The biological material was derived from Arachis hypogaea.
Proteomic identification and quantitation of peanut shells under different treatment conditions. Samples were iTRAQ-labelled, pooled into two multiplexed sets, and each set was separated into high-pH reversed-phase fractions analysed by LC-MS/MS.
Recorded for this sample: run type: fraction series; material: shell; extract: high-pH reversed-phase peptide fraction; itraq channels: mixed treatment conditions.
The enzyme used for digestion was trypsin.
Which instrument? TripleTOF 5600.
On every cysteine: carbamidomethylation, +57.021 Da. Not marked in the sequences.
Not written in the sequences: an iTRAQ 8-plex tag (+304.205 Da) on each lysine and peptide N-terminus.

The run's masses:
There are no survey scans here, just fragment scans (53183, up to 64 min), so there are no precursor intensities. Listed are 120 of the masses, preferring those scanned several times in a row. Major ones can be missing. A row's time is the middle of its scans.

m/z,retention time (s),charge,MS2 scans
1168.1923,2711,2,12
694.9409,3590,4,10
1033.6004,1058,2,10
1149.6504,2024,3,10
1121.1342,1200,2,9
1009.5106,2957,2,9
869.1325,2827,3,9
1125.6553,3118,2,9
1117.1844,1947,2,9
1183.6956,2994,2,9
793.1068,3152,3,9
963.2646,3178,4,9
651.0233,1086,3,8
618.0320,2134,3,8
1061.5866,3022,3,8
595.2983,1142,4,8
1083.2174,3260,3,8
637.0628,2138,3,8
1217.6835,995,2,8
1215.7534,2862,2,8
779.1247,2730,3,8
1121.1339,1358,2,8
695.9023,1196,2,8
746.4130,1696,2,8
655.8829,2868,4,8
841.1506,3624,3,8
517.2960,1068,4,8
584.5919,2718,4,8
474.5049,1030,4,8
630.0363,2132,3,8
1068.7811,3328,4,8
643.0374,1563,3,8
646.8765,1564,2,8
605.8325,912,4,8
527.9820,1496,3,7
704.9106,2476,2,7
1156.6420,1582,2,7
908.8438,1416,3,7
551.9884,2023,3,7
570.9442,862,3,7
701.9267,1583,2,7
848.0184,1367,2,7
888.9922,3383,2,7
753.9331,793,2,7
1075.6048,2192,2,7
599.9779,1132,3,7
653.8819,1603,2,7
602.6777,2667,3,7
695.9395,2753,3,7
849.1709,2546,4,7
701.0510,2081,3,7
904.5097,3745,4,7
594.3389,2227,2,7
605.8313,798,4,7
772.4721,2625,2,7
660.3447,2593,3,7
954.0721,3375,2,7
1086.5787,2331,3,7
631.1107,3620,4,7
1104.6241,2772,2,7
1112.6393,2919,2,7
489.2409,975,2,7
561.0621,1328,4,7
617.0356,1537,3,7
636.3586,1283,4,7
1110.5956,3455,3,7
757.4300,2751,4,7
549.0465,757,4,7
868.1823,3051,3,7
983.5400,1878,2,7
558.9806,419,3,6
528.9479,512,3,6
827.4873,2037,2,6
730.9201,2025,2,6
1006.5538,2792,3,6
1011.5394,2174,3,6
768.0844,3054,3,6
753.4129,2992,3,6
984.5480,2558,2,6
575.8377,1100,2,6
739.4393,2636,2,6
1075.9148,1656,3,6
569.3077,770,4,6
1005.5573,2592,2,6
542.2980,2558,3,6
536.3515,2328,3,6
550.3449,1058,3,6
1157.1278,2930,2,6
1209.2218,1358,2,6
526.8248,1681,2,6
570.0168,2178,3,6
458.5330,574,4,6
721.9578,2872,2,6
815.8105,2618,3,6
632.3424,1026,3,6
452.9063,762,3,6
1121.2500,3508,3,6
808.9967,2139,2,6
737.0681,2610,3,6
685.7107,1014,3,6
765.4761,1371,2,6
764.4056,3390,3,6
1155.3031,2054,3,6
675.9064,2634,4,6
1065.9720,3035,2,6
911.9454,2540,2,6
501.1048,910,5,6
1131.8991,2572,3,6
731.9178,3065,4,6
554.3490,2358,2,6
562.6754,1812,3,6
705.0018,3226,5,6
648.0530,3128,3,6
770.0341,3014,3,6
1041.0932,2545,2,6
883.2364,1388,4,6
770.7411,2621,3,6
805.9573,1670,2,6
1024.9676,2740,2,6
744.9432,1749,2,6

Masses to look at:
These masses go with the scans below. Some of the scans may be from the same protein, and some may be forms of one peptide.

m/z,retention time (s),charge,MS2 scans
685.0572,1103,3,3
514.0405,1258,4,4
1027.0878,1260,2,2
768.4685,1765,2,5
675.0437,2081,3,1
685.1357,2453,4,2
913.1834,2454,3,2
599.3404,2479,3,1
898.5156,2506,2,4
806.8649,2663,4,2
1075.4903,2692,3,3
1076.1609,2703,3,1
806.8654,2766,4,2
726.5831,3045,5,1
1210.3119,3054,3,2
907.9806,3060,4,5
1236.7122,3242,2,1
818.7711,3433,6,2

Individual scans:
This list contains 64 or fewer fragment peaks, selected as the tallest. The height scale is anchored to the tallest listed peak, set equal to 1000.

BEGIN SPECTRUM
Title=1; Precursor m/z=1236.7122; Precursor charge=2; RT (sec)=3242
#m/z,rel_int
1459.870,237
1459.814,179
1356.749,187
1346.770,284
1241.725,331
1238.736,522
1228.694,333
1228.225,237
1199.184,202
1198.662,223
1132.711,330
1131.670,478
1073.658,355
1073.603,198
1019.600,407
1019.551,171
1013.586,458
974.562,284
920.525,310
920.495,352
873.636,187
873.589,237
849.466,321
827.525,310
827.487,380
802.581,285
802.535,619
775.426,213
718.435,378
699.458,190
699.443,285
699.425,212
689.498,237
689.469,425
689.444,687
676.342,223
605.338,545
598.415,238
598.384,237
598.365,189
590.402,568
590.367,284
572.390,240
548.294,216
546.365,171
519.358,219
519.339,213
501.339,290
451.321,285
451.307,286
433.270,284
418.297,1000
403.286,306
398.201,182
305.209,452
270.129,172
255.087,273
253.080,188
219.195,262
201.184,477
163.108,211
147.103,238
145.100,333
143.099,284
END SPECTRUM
Call: ITAVLANEDDIWGATFK (confidence 99%)
Peak labels:
418.30,b1+
451.32,y1+
501.34,b2-H2O+
519.34,b2+
598.38,y2+
689.44,b4+
699.44,y3+
802.54,b5+
827.49,y5+
1013.59,y6+
1459.81,b11+

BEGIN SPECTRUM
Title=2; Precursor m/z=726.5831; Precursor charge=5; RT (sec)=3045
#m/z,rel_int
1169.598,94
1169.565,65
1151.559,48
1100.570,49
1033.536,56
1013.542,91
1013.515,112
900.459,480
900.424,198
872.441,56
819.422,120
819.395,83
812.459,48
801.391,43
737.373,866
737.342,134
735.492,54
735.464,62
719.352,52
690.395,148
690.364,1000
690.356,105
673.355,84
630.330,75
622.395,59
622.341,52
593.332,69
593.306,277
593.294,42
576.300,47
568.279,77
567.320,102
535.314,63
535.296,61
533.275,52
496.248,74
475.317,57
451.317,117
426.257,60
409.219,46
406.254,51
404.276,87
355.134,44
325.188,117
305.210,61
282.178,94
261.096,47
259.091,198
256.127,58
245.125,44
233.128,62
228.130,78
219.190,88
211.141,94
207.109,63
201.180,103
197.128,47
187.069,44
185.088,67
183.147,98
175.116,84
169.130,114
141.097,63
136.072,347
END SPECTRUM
Call: TESDYLSSVVQPLAPVQGGEFSTLEPPSFSR (confidence 90%)
Peak labels:
175.12,y1+
245.13,y2-NH3+
282.18,int PLA
305.21,tag ion
325.19,int VQP
406.25,b1+
409.22,y3+
496.25,y4+
535.30,b2+
593.31,y5+
622.34,b3+
690.36,y6+
719.35,b4-H2O+
737.37,b4+
801.39,y7-H2O+
819.40,y7+
900.42,b5+
1013.52,b6+
1033.54,y9+
1169.57,b8-H2O+

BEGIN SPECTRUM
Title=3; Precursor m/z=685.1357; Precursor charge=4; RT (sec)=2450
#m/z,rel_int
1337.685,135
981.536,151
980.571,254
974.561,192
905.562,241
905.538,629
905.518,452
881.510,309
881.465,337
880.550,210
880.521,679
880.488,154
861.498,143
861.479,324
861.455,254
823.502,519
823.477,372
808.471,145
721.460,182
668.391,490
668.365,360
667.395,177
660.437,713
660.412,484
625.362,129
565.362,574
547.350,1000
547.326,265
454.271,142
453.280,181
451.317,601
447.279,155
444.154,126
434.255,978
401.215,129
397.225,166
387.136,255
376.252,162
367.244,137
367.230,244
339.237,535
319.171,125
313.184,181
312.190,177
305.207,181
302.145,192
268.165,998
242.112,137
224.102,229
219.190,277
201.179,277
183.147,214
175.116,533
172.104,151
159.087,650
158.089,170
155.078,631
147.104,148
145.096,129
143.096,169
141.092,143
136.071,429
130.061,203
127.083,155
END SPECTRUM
Call: EILYGPCEAVWPLPSGVNK (confidence 99%)
Peak labels:
224.10,int PSG-H2O
242.11,int PSG
387.14,int PCE
397.23,int WPL
434.26,b1+
444.15,int GPCE
451.32,y1+
453.28,y6++
547.35,b2+
565.36,y2+
660.41,b3+
721.46,y4+
808.47,y5+
823.48,b4+
880.52,b5+
905.54,y6+
1337.69,b9+

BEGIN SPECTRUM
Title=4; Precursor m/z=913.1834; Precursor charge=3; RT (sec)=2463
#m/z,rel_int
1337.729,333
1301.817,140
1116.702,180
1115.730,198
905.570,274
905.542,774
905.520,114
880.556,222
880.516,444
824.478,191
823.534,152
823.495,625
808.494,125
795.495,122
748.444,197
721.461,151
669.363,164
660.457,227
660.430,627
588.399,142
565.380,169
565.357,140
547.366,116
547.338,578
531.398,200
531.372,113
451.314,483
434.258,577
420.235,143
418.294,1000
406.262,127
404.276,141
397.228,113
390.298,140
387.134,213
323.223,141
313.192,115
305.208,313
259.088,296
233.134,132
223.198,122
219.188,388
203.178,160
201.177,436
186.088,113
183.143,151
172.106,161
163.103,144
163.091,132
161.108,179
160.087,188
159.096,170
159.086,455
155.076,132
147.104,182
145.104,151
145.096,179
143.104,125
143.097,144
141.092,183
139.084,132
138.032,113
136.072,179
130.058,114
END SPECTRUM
The same neutral mass as scan 3, at another charge and at about the same time. The peaks in common include scan 3's b1+, b2+, b4+, b5+, y1+, y2+, y4+ and y6+.
Call: EILYGPCEAVWPLPSGVNK (confidence 99%)
Peak labels:
387.13,int PCE
397.23,int WPL
406.26,a1+
434.26,b1+
451.31,y1+
547.34,b2+
565.36,y2+
660.43,b3+
721.46,y4+
795.50,a4+
808.49,y5+
823.50,b4+
880.52,b5+
905.54,y6+

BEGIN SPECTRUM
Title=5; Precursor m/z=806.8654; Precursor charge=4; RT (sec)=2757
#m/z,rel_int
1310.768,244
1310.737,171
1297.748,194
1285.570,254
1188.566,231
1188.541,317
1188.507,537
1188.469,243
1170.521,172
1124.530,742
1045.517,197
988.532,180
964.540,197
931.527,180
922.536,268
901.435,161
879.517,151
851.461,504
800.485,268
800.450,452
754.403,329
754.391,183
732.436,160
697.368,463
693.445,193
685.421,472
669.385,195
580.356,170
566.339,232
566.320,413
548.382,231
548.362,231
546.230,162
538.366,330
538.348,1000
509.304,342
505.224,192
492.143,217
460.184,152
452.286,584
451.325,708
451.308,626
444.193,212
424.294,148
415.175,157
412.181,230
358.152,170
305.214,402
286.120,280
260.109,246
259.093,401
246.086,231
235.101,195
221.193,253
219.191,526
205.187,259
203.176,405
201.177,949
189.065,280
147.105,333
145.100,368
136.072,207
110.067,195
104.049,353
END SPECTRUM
Call: FGGMGM[Oxidation]GDDPMGAMGAMGGMGGMDFSK (confidence 98%)
Peak labels:
260.11,int MGA
305.21,tag ion
424.29,a1+
451.33,y1+
452.29,b1+
509.30,b2+
538.35,y2+
566.32,b3+
685.42,y3+
697.37,b4+
754.39,b5+
800.45,y4+
901.44,b6+
988.53,y6+
1045.52,y7+
1188.51,b9+
1285.57,b10+

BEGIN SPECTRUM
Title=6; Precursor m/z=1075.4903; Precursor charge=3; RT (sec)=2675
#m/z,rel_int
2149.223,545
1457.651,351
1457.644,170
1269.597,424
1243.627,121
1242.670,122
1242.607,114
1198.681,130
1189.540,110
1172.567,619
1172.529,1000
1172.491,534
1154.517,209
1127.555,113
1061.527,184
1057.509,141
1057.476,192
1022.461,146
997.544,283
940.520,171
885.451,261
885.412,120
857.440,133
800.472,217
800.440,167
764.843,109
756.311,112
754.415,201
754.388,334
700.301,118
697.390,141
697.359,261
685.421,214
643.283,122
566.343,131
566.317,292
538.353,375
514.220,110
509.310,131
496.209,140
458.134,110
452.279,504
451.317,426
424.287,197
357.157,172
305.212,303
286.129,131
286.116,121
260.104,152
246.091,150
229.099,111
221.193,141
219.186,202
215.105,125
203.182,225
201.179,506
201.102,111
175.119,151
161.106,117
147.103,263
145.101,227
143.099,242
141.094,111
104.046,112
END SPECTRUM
The same neutral mass as scan 5, in a different charge state. A modification may sit on another residue here, which would move the fragments between the two sites. Recurring here: scan 5's b2+, b3+, b4+, b5+, y1+, y2+, y3+ and y4+.
Call: FGGMGMGDDPMGAMGAMGGMGGM[Oxidation]DFSK (confidence 85%); else something unlisted (confidence 15%)
Peak labels:
246.09,int GGM
260.10,int MGA
305.21,tag ion
357.16,int PMGA
424.29,a1+
451.32,y1+
452.28,b1+
509.31,b2+
538.35,y2+
566.32,b3+
685.42,y3+
697.36,b4+
754.39,b5+
800.44,y4+
885.41,b6+
1057.48,b8+
1061.53,y7+
1172.49,b9+
1242.61,y10-CH4SO+
1457.64,b12+

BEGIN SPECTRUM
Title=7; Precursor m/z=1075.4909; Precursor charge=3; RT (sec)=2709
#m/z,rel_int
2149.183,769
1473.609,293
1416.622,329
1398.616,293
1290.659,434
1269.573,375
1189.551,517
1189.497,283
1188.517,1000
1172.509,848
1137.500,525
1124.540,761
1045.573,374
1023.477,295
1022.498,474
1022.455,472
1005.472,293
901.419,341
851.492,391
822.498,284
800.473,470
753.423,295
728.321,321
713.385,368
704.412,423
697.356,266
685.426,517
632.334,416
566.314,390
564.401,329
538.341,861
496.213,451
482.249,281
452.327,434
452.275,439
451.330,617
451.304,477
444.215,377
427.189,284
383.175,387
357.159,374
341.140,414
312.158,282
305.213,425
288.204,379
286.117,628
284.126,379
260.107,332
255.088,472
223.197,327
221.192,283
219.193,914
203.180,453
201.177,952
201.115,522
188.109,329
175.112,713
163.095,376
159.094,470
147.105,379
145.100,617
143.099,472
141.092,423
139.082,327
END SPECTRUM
The same precursor as scan 6. A modification may sit on another residue here, which would move the fragments between the two sites. Recurring here: that scan's b1+, b3+, b4+, y2+ and y3+.
Call: FGGMGM[Oxidation]GDDPMGAMGAMGGMGGMDFSK (confidence 55%); else FGGMGMGDDPM[Oxidation]GAMGAMGGMGGMDFSK (confidence 15%); else something unlisted (confidence 30%)
The site of the modification is ambiguous.
Peak labels (best match):
305.21,tag ion
452.28,b1+
538.34,y2+
566.31,b3+
685.43,y3+
697.36,b4+
901.42,b6+
1188.52,b9+
1473.61,b12+

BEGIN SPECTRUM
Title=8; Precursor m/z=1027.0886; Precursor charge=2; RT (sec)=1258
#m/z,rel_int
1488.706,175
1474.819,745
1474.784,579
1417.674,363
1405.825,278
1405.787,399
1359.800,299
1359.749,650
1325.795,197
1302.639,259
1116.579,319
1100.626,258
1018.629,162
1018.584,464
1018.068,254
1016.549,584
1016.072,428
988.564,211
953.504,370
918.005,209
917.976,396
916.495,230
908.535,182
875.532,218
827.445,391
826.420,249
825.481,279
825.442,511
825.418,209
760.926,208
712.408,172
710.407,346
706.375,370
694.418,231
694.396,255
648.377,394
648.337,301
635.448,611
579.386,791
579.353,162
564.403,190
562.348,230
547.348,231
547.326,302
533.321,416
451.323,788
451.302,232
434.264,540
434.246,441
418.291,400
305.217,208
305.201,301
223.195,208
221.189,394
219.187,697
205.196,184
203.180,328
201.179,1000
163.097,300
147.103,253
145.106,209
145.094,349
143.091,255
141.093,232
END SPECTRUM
Call: IN[Deamidated]DIRVEVDDQK (confidence 98%)
Peak labels:
305.22,tag ion
418.29,b1+
451.32,y1+
533.32,b2+
562.35,y2-NH3+
579.39,y2+
694.40,y3+
760.93,y10++
1018.07,prec-H2O++
1018.58,prec-NH3++
1359.75,b9+
1405.79,y9+
1474.78,b10+

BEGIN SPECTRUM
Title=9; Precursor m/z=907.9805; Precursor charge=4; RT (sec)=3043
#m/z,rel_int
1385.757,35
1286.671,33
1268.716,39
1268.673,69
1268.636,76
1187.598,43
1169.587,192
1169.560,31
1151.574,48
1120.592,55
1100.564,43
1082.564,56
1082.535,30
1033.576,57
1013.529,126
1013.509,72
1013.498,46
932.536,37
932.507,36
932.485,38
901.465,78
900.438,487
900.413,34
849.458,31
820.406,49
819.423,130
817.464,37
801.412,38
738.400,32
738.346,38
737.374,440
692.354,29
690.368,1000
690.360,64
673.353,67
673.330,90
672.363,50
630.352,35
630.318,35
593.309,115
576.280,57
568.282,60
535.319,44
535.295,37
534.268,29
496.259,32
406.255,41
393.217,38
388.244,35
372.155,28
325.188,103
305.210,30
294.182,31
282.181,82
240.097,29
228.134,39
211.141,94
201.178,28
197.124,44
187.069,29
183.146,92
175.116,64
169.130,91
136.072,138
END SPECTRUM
Same neutral mass as scan 2, at another charge and at about the same time. The peaks in common include scan 2's b2+, b4+, b5+, b6+, y1+, y4+, y5+ and y6+.
Call: TESDYLSSVVQPLAPVQGGEFSTLEPPSFSR (confidence 90%)
Peak labels:
175.12,y1+
282.18,int PLA
325.19,int VQP
372.16,int QGGE
406.26,b1+
496.26,y4+
535.30,b2+
576.28,y5-NH3+
593.31,y5+
673.33,y6-NH3+
690.36,y6+
737.37,b4+
900.41,b5+
932.49,y8+
1013.51,b6+
1082.54,b7-H2O+
1169.56,b8-H2O+
1268.64,b9-H2O+

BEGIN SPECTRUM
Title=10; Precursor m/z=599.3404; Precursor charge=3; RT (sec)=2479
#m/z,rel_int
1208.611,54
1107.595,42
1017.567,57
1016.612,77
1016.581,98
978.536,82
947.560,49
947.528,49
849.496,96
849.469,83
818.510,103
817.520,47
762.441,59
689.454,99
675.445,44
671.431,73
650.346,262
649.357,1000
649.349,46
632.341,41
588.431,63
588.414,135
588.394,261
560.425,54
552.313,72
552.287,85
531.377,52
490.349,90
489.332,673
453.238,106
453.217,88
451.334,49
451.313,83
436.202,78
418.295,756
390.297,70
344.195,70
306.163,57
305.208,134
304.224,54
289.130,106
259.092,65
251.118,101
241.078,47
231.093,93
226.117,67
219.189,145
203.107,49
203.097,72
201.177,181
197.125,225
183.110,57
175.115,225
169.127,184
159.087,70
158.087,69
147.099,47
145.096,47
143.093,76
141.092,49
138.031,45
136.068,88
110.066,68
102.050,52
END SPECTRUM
Call: LAVTEESIPVFMR (confidence 99%)
Peak labels:
289.13,y2-NH3+
306.16,y2+
344.20,int PVF
390.30,a1+
418.30,b1+
436.20,y3-NH3+
489.33,b2+
552.29,y4+
588.39,b3+
649.35,y5+
671.43,b4-H2O+
689.45,b4+
762.44,y6+
849.47,y7+
947.53,b6+
1208.61,y10+

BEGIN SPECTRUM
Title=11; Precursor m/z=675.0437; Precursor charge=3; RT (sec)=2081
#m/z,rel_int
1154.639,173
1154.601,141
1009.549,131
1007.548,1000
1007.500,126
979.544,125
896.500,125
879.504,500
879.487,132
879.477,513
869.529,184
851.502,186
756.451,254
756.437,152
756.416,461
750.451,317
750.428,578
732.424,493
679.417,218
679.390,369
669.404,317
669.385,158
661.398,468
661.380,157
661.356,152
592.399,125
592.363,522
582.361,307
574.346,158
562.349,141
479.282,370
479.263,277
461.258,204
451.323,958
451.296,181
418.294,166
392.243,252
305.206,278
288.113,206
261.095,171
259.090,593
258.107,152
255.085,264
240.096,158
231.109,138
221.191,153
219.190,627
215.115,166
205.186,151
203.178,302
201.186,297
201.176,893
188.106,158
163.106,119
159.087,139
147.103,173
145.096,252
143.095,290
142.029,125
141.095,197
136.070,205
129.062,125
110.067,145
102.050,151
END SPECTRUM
Call: SSISAEQFLSSMK (confidence 99%)
Peak labels:
392.24,b1+
451.32,y1+
461.26,b2-H2O+
479.28,b2+
574.35,b3-H2O+
582.36,y2+
592.36,b3+
661.38,b4-H2O+
669.39,y3+
679.39,b4+
732.42,b5-H2O+
750.43,b5+
756.42,y4+
851.50,y5-H2O+
879.48,b6+
979.54,a7+
1007.55,b7+
1154.60,b8+

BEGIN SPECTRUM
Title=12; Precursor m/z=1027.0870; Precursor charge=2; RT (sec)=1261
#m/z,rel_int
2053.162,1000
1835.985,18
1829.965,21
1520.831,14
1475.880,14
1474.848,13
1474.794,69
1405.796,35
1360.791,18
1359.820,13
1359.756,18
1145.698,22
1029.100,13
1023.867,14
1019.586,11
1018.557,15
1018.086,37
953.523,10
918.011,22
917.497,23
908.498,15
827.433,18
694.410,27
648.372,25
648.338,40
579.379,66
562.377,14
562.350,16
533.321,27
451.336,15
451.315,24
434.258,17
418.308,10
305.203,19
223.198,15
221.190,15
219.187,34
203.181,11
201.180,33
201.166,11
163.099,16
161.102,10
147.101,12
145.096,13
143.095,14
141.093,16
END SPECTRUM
Same precursor as scan 8 and at about the same time. The peaks in common include that scan's b2+, b9+, b10+, y1+, y2+, y3+ and y9+.
Call: IN[Deamidated]DIRVEVDDQK (confidence 95%)
Peak labels:
451.32,y1+
533.32,b2+
562.35,y2-NH3+
579.38,y2+
648.34,b3+
694.41,y3+
908.50,y5+
1018.09,prec-H2O++
1018.56,prec-NH3++
1359.76,b9+
1405.80,y9+
1474.79,b10+
1520.83,y10+

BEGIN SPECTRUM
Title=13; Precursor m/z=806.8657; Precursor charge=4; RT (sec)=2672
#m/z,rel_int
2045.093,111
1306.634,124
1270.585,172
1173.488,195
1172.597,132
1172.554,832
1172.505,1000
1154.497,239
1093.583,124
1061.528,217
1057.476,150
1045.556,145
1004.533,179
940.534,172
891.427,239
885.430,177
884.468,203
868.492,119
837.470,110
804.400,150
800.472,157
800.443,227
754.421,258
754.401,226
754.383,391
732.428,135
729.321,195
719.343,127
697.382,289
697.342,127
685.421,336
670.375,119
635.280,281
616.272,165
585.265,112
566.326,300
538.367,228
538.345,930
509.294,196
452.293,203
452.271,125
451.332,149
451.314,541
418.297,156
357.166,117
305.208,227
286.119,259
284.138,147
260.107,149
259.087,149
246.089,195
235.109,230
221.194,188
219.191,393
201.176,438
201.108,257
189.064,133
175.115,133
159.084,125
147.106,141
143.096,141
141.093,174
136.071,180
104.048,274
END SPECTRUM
Same precursor as scan 5. A modification may sit on another residue here, which would move the fragments between the two sites. Shared peaks include that scan's b2+, b3+, b5+, y1+, y2+, y3+ and y4+.
Call: FGGMGMGDDPMGAMGAMGGMGGM[Oxidation]DFSK (confidence 85%); else something unlisted (confidence 15%)
Peak labels:
246.09,int GGM
260.11,int MGA
451.31,y1+
509.29,b2+
538.35,y2+
566.33,b3+
685.42,y3+
754.38,b5+
800.44,y4+
885.43,b6+
1057.48,b8+
1061.53,y7+
1154.50,b9-H2O+
1172.51,b9+

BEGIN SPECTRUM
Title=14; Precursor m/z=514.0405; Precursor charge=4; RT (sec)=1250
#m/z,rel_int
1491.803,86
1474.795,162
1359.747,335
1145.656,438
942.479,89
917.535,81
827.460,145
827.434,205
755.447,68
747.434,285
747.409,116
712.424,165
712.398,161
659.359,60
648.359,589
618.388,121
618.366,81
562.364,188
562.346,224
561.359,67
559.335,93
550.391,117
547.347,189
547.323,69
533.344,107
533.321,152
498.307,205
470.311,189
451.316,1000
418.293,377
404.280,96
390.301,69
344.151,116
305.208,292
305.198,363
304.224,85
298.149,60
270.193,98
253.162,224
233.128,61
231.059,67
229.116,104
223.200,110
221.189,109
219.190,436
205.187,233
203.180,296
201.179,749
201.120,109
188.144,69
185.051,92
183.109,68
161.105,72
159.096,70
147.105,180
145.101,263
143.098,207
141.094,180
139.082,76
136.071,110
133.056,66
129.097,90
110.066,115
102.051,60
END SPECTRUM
The same neutral mass as scan 12, in a different charge state and at about the same time. The peaks in common include scan 12's b2+, b9+, b10+ and y1+.
Call: IN[Deamidated]DIRVEVDDQK (confidence 99%)
Peak labels:
390.30,a1+
418.29,b1+
451.32,y1+
498.31,int IRVE
533.32,b2+
562.35,y2-NH3+
648.36,b3+
917.54,b5+
1145.66,b7+
1359.75,b9+
1474.80,b10+

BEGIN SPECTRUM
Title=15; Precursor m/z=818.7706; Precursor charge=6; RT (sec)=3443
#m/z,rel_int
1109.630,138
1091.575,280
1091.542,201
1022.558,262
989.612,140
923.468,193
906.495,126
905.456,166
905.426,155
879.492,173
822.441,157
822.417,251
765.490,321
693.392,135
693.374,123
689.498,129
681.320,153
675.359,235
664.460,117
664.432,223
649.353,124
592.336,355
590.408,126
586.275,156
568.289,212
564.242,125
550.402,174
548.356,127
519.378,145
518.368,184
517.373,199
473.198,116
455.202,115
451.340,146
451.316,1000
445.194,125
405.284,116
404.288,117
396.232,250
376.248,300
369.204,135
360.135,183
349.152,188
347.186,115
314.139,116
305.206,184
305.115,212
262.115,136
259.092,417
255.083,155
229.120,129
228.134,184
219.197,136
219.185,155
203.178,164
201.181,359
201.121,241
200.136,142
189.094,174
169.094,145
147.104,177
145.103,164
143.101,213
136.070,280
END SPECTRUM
Call: none found

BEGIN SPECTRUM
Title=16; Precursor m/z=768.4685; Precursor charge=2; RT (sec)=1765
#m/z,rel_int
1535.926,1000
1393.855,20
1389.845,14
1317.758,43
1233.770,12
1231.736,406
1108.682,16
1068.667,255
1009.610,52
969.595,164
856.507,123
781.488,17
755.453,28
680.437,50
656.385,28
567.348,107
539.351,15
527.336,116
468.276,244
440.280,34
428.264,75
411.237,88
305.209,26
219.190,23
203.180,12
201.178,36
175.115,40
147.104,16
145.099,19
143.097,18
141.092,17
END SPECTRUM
Call: YVITVEVPGVR (confidence 99%)
Peak labels:
411.24,y4-NH3+
428.26,y4+
440.28,a1+
468.28,b1+
527.34,y5+
539.35,a2+
567.35,b2+
656.39,y6+
680.44,b3+
755.45,y7+
781.49,b4+
856.51,y8+
969.60,y9+
1009.61,b6+
1068.67,y10+
1108.68,b7+
1535.93,prec+

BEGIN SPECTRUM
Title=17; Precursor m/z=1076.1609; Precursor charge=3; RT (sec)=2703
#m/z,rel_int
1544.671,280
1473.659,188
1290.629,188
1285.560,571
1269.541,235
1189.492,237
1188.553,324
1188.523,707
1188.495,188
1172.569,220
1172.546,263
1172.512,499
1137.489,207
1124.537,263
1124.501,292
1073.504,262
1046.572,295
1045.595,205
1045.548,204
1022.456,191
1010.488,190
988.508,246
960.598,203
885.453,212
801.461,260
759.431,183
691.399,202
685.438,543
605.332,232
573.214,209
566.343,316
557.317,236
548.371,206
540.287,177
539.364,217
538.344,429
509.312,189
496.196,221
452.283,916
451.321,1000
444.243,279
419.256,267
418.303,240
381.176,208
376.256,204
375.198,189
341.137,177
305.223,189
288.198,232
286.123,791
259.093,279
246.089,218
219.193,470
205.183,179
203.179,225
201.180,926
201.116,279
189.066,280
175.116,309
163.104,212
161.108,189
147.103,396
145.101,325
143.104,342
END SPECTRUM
Call: FGGMGM[Oxidation]GDDPMGAMGAMGGMGGMDFSK with an M+2 precursor (confidence 25%); else FGGM[Oxidation]GMGDDPMGAMGAMGGMGGMDFSK with an M+2 precursor (confidence 25%); else FGGMGMGDDPM[Oxidation]GAMGAMGGMGGMDFSK with an M+2 precursor (confidence 20%); else FGGMGMGDDP[Oxidation]MGAMGAMGGMGGMDFSK with an M+2 precursor (confidence 10%); else something unlisted (confidence 20%)
The site of the modification is ambiguous.
Peak labels (best match):
286.12,int PMG
451.32,y1+
452.28,b1+
509.31,b2+
538.34,y2+
988.51,y6+
1045.55,y7+
1124.50,b9-CH4SO+
1188.50,b9+
1189.49,b9+ isotope
1285.56,b10+
1290.63,y10+
1544.67,b13+

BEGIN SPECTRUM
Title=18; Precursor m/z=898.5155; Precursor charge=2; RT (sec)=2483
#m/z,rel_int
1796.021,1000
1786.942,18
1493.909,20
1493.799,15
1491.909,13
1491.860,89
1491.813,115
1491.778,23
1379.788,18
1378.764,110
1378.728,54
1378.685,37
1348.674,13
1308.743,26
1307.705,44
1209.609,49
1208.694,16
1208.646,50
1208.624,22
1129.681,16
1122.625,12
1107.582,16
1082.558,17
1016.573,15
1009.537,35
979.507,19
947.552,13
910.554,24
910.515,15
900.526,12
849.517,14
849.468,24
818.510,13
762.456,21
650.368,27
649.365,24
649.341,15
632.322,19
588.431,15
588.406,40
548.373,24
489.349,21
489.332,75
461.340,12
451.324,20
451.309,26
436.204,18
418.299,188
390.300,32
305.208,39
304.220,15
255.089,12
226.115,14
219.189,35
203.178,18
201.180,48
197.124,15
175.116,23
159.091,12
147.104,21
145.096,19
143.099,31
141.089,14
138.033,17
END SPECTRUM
The same neutral mass as scan 10, at another charge and at about the same time. The peaks in common include scan 10's b1+, b2+, b3+, y5+ and y7+.
Call: LAVTEESIPVFMR (confidence 99%)
Peak labels:
175.12,y1+
390.30,a1+
418.30,b1+
436.20,y3-NH3+
461.34,a2+
489.33,b2+
588.41,b3+
632.32,y5-NH3+
649.34,y5+
849.47,y7+
947.55,b6+
1016.57,b7-H2O+
1378.69,y12+

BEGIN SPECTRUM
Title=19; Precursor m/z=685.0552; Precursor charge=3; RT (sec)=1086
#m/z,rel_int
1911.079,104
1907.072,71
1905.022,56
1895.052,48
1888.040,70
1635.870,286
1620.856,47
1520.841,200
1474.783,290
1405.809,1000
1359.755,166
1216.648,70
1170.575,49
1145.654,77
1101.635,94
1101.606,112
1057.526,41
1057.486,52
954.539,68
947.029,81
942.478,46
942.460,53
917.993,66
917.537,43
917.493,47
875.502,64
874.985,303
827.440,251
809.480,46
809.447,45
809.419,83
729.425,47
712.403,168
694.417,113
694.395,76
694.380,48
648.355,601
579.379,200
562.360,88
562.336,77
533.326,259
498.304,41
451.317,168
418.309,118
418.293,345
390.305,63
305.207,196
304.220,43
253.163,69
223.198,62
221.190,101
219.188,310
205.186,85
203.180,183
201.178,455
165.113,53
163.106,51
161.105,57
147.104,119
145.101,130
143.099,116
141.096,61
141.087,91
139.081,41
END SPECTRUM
The same neutral mass as scan 14, at another charge, but 3 min earlier. Recurring here: scan 14's b1+, b2+, b3+, b5+, b7+, b9+, b10+ and y1+.
Call: IN[Deamidated]DIRVEVDDQK (confidence 99%)
Peak labels:
390.31,a1+
418.29,b1+
451.32,y1+
498.30,int IRVE
533.33,b2+
562.36,y2-NH3+
579.38,y2+
648.36,b3+
694.40,y3+
809.42,y4+
917.54,b5+
1145.65,b7+
1359.76,b9+
1405.81,y9+
1474.78,b10+
1520.84,y10+
1635.87,y11+

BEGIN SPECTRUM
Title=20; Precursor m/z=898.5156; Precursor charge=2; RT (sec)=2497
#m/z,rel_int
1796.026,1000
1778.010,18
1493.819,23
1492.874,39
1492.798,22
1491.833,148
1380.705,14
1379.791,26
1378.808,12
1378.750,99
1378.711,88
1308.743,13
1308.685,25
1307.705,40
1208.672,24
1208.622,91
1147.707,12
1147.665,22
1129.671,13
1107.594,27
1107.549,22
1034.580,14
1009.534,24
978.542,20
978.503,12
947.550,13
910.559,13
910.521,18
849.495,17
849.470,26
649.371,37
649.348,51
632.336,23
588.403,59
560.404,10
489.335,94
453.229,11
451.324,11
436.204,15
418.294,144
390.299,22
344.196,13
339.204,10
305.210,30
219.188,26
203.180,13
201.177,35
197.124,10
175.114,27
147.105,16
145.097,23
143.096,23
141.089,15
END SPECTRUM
The same precursor as scan 18 and at about the same time. Recurring here: scan 18's b1+, b2+, b3+, b6+, y5+, y7+ and y12+.
Call: LAVTEESIPVFMR (confidence 99%)
Peak labels:
344.20,int PVF
390.30,a1+
418.29,b1+
436.20,y3-NH3+
453.23,y3+
489.34,b2+
560.40,a3+
588.40,b3+
649.35,y5+
849.47,y7+
947.55,b6+
978.50,y8+
1034.58,b7+
1107.55,y9+
1147.67,b8+
1208.62,y10+
1378.71,y12+

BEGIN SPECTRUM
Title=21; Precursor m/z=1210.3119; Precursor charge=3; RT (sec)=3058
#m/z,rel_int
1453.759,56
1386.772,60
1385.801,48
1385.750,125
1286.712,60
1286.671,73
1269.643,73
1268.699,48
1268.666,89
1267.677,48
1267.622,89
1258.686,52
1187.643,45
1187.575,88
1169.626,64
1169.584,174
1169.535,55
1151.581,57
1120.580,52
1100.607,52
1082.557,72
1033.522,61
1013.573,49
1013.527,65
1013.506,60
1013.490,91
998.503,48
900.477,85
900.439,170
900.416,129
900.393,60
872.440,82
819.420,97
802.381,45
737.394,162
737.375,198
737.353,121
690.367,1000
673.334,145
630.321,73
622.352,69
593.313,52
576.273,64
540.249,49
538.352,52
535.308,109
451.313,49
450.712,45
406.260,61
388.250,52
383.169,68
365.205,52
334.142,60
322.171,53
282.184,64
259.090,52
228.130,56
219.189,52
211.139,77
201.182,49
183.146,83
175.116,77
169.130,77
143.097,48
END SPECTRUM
Same neutral mass as scan 9, in a different charge state and at about the same time. Recurring here: scan 9's b1+, b2+, b5+, b6+, y1+, y5+ and y6+.
Call: TESDYLSSVVQPLAPVQGGEFSTLEPPSFSR (confidence 90%)
Peak labels:
175.12,y1+
334.14,int GEF
406.26,b1+
535.31,b2+
576.27,y5-NH3+
593.31,y5+
673.33,y6-NH3+
690.37,y6+
737.35,b4+
802.38,y7-NH3+
900.42,b5+
1013.51,b6+
1033.52,y9+
1120.58,y10+
1169.58,b8-H2O+
1187.58,b8+
1267.62,y11+

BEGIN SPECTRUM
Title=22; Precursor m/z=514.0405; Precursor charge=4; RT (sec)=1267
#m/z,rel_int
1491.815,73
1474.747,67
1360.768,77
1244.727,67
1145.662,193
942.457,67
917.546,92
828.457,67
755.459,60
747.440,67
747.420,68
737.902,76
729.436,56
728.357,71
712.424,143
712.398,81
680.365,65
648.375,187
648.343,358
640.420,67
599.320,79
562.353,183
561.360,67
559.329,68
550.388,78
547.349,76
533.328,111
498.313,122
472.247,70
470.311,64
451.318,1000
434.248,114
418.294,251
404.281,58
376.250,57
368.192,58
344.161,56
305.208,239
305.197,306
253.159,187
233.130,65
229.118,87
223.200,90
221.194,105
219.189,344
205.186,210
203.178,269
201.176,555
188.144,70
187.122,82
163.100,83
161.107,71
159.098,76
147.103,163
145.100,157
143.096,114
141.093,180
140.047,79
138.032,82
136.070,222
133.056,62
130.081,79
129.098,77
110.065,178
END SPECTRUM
Same precursor as scan 14 and at about the same time. Recurring here: scan 14's b1+, b2+, b5+, b7+ and y1+.
Call: IN[Deamidated]DIRVEVDDQK (confidence 99%)
Peak labels:
418.29,b1+
451.32,y1+
533.33,b2+
562.35,y2-NH3+
648.34,b3+
680.37,b9++
737.90,b10++
917.55,b5+
1145.66,b7+
1244.73,b8+
1474.75,b10+

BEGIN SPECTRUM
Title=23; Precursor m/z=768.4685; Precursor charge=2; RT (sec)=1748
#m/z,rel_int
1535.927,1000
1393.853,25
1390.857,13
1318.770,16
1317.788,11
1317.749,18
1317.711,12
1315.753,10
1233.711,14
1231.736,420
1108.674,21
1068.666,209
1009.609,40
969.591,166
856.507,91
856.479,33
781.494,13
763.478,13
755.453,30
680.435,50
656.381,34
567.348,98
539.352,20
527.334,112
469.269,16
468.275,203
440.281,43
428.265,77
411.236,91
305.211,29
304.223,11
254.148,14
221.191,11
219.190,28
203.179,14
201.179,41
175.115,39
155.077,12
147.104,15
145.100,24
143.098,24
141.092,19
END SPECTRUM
Same precursor as scan 16 and at about the same time. Recurring here: scan 16's b6+, b7+, y4+, y5+, y6+, y7+, y9+ and y10+.
Call: YVITVEVPGVR (confidence 99%)
Peak labels:
411.24,y4-NH3+
428.27,y4+
440.28,a1+
468.28,b1+
527.33,y5+
539.35,a2+
567.35,b2+
656.38,y6+
680.44,b3+
755.45,y7+
763.48,b4-H2O+
781.49,b4+
856.48,y8+
969.59,y9+
1009.61,b6+
1068.67,y10+
1108.67,b7+
1535.93,prec+

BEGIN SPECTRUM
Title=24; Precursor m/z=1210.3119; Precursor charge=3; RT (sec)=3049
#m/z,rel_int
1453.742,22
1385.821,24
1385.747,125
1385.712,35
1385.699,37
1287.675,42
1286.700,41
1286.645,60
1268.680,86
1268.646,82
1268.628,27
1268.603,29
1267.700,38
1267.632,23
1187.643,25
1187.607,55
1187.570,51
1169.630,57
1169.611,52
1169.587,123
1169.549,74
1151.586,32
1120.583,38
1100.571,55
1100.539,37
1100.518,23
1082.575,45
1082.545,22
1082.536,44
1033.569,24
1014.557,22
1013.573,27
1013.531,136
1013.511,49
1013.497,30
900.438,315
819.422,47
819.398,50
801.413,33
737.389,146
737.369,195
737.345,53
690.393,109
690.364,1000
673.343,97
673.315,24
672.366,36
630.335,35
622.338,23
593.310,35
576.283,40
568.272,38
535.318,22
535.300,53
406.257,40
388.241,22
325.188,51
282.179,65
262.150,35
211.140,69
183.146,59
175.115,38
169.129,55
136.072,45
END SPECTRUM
The same precursor as scan 21 and at about the same time. The peaks in common include that scan's b4+, b6+, b8+, y1+, y5+, y6+, y10+ and y11+.
Call: TESDYLSSVVQPLAPVQGGEFSTLEPPSFSR (confidence 99%)
Peak labels:
175.12,y1+
262.15,y2+
325.19,int VQP
406.26,b1+
535.30,b2+
568.27,int PVQGGE
576.28,y5-NH3+
593.31,y5+
622.34,b3+
673.34,y6-NH3+
690.36,y6+
737.37,b4+
819.40,y7+
900.44,b5+
1013.51,b6+
1082.54,b7-H2O+
1100.54,b7+
1120.58,y10+
1169.55,b8-H2O+
1187.57,b8+
1267.63,y11+
1268.63,b9-H2O+
1286.65,b9+
1385.71,b10+

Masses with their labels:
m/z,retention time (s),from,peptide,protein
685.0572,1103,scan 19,IN[Deamidated]DIRVEVDDQK,SHSP domain-containing protein (A0A444YEY7)
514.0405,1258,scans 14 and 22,IN[Deamidated]DIRVEVDDQK,SHSP domain-containing protein (A0A444YEY7)
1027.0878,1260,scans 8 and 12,IN[Deamidated]DIRVEVDDQK,SHSP domain-containing protein (A0A444YEY7)
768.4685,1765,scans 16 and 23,YVITVEVPGVR,SHSP domain-containing protein (A0A444YEY7)
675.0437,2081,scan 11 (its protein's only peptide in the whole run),SSISAEQFLSSMK,(+)-lariciresinol reductase (A0A444WVN0) (rests on one peptide)
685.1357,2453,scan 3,EILYGPCEAVWPLPSGVNK,SHSP domain-containing protein (A0A444YEY7)
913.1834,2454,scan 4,EILYGPCEAVWPLPSGVNK,SHSP domain-containing protein (A0A444YEY7)
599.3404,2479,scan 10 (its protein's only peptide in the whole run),LAVTEESIPVFMR,"Probable glucan 1,3-alpha-glucosidase (A0A444XX03) (rests on one peptide)"
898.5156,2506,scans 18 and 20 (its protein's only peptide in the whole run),LAVTEESIPVFMR,"Probable glucan 1,3-alpha-glucosidase (A0A444XX03) (rests on one peptide)"
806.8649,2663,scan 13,FGGMGMGDDPMGAMGAMGGMGGM[Oxidation]DFSK,Co-chaperone protein p23 (A0A445CMF2)
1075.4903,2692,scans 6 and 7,FGGMGMGDDPMGAMGAMGGMGGM[Oxidation]DFSK,Co-chaperone protein p23 (A0A445CMF2)
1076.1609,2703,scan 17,FGGMGM[Oxidation]GDDPMGAMGAMGGMGGMDFSK with an M+2 precursor (only a guess),"Co-chaperone protein p23 (A0A445CMF2), if the peptide is right"
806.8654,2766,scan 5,FGGMGM[Oxidation]GDDPMGAMGAMGGMGGMDFSK,Co-chaperone protein p23 (A0A445CMF2)
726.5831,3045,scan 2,TESDYLSSVVQPLAPVQGGEFSTLEPPSFSR,SHSP domain-containing protein (A0A444YEY7)
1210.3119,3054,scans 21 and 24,TESDYLSSVVQPLAPVQGGEFSTLEPPSFSR,SHSP domain-containing protein (A0A444YEY7)
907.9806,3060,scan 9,TESDYLSSVVQPLAPVQGGEFSTLEPPSFSR,SHSP domain-containing protein (A0A444YEY7)
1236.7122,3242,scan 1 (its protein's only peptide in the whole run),ITAVLANEDDIWGATFK,DUF3700 domain-containing protein (A0A445ELF9) (rests on one peptide)
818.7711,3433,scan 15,no label,-

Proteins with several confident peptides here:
- Scans 2, 3, 4, 8, 9, 12, 14, 16, 19, 21, 22, 23 and 24: 4 peptides of SHSP domain-containing protein (Ahy_B07g088599, A0A444YEY7). These scans cover residues 117-147, 180-202 and 231-249 of its 268 residues.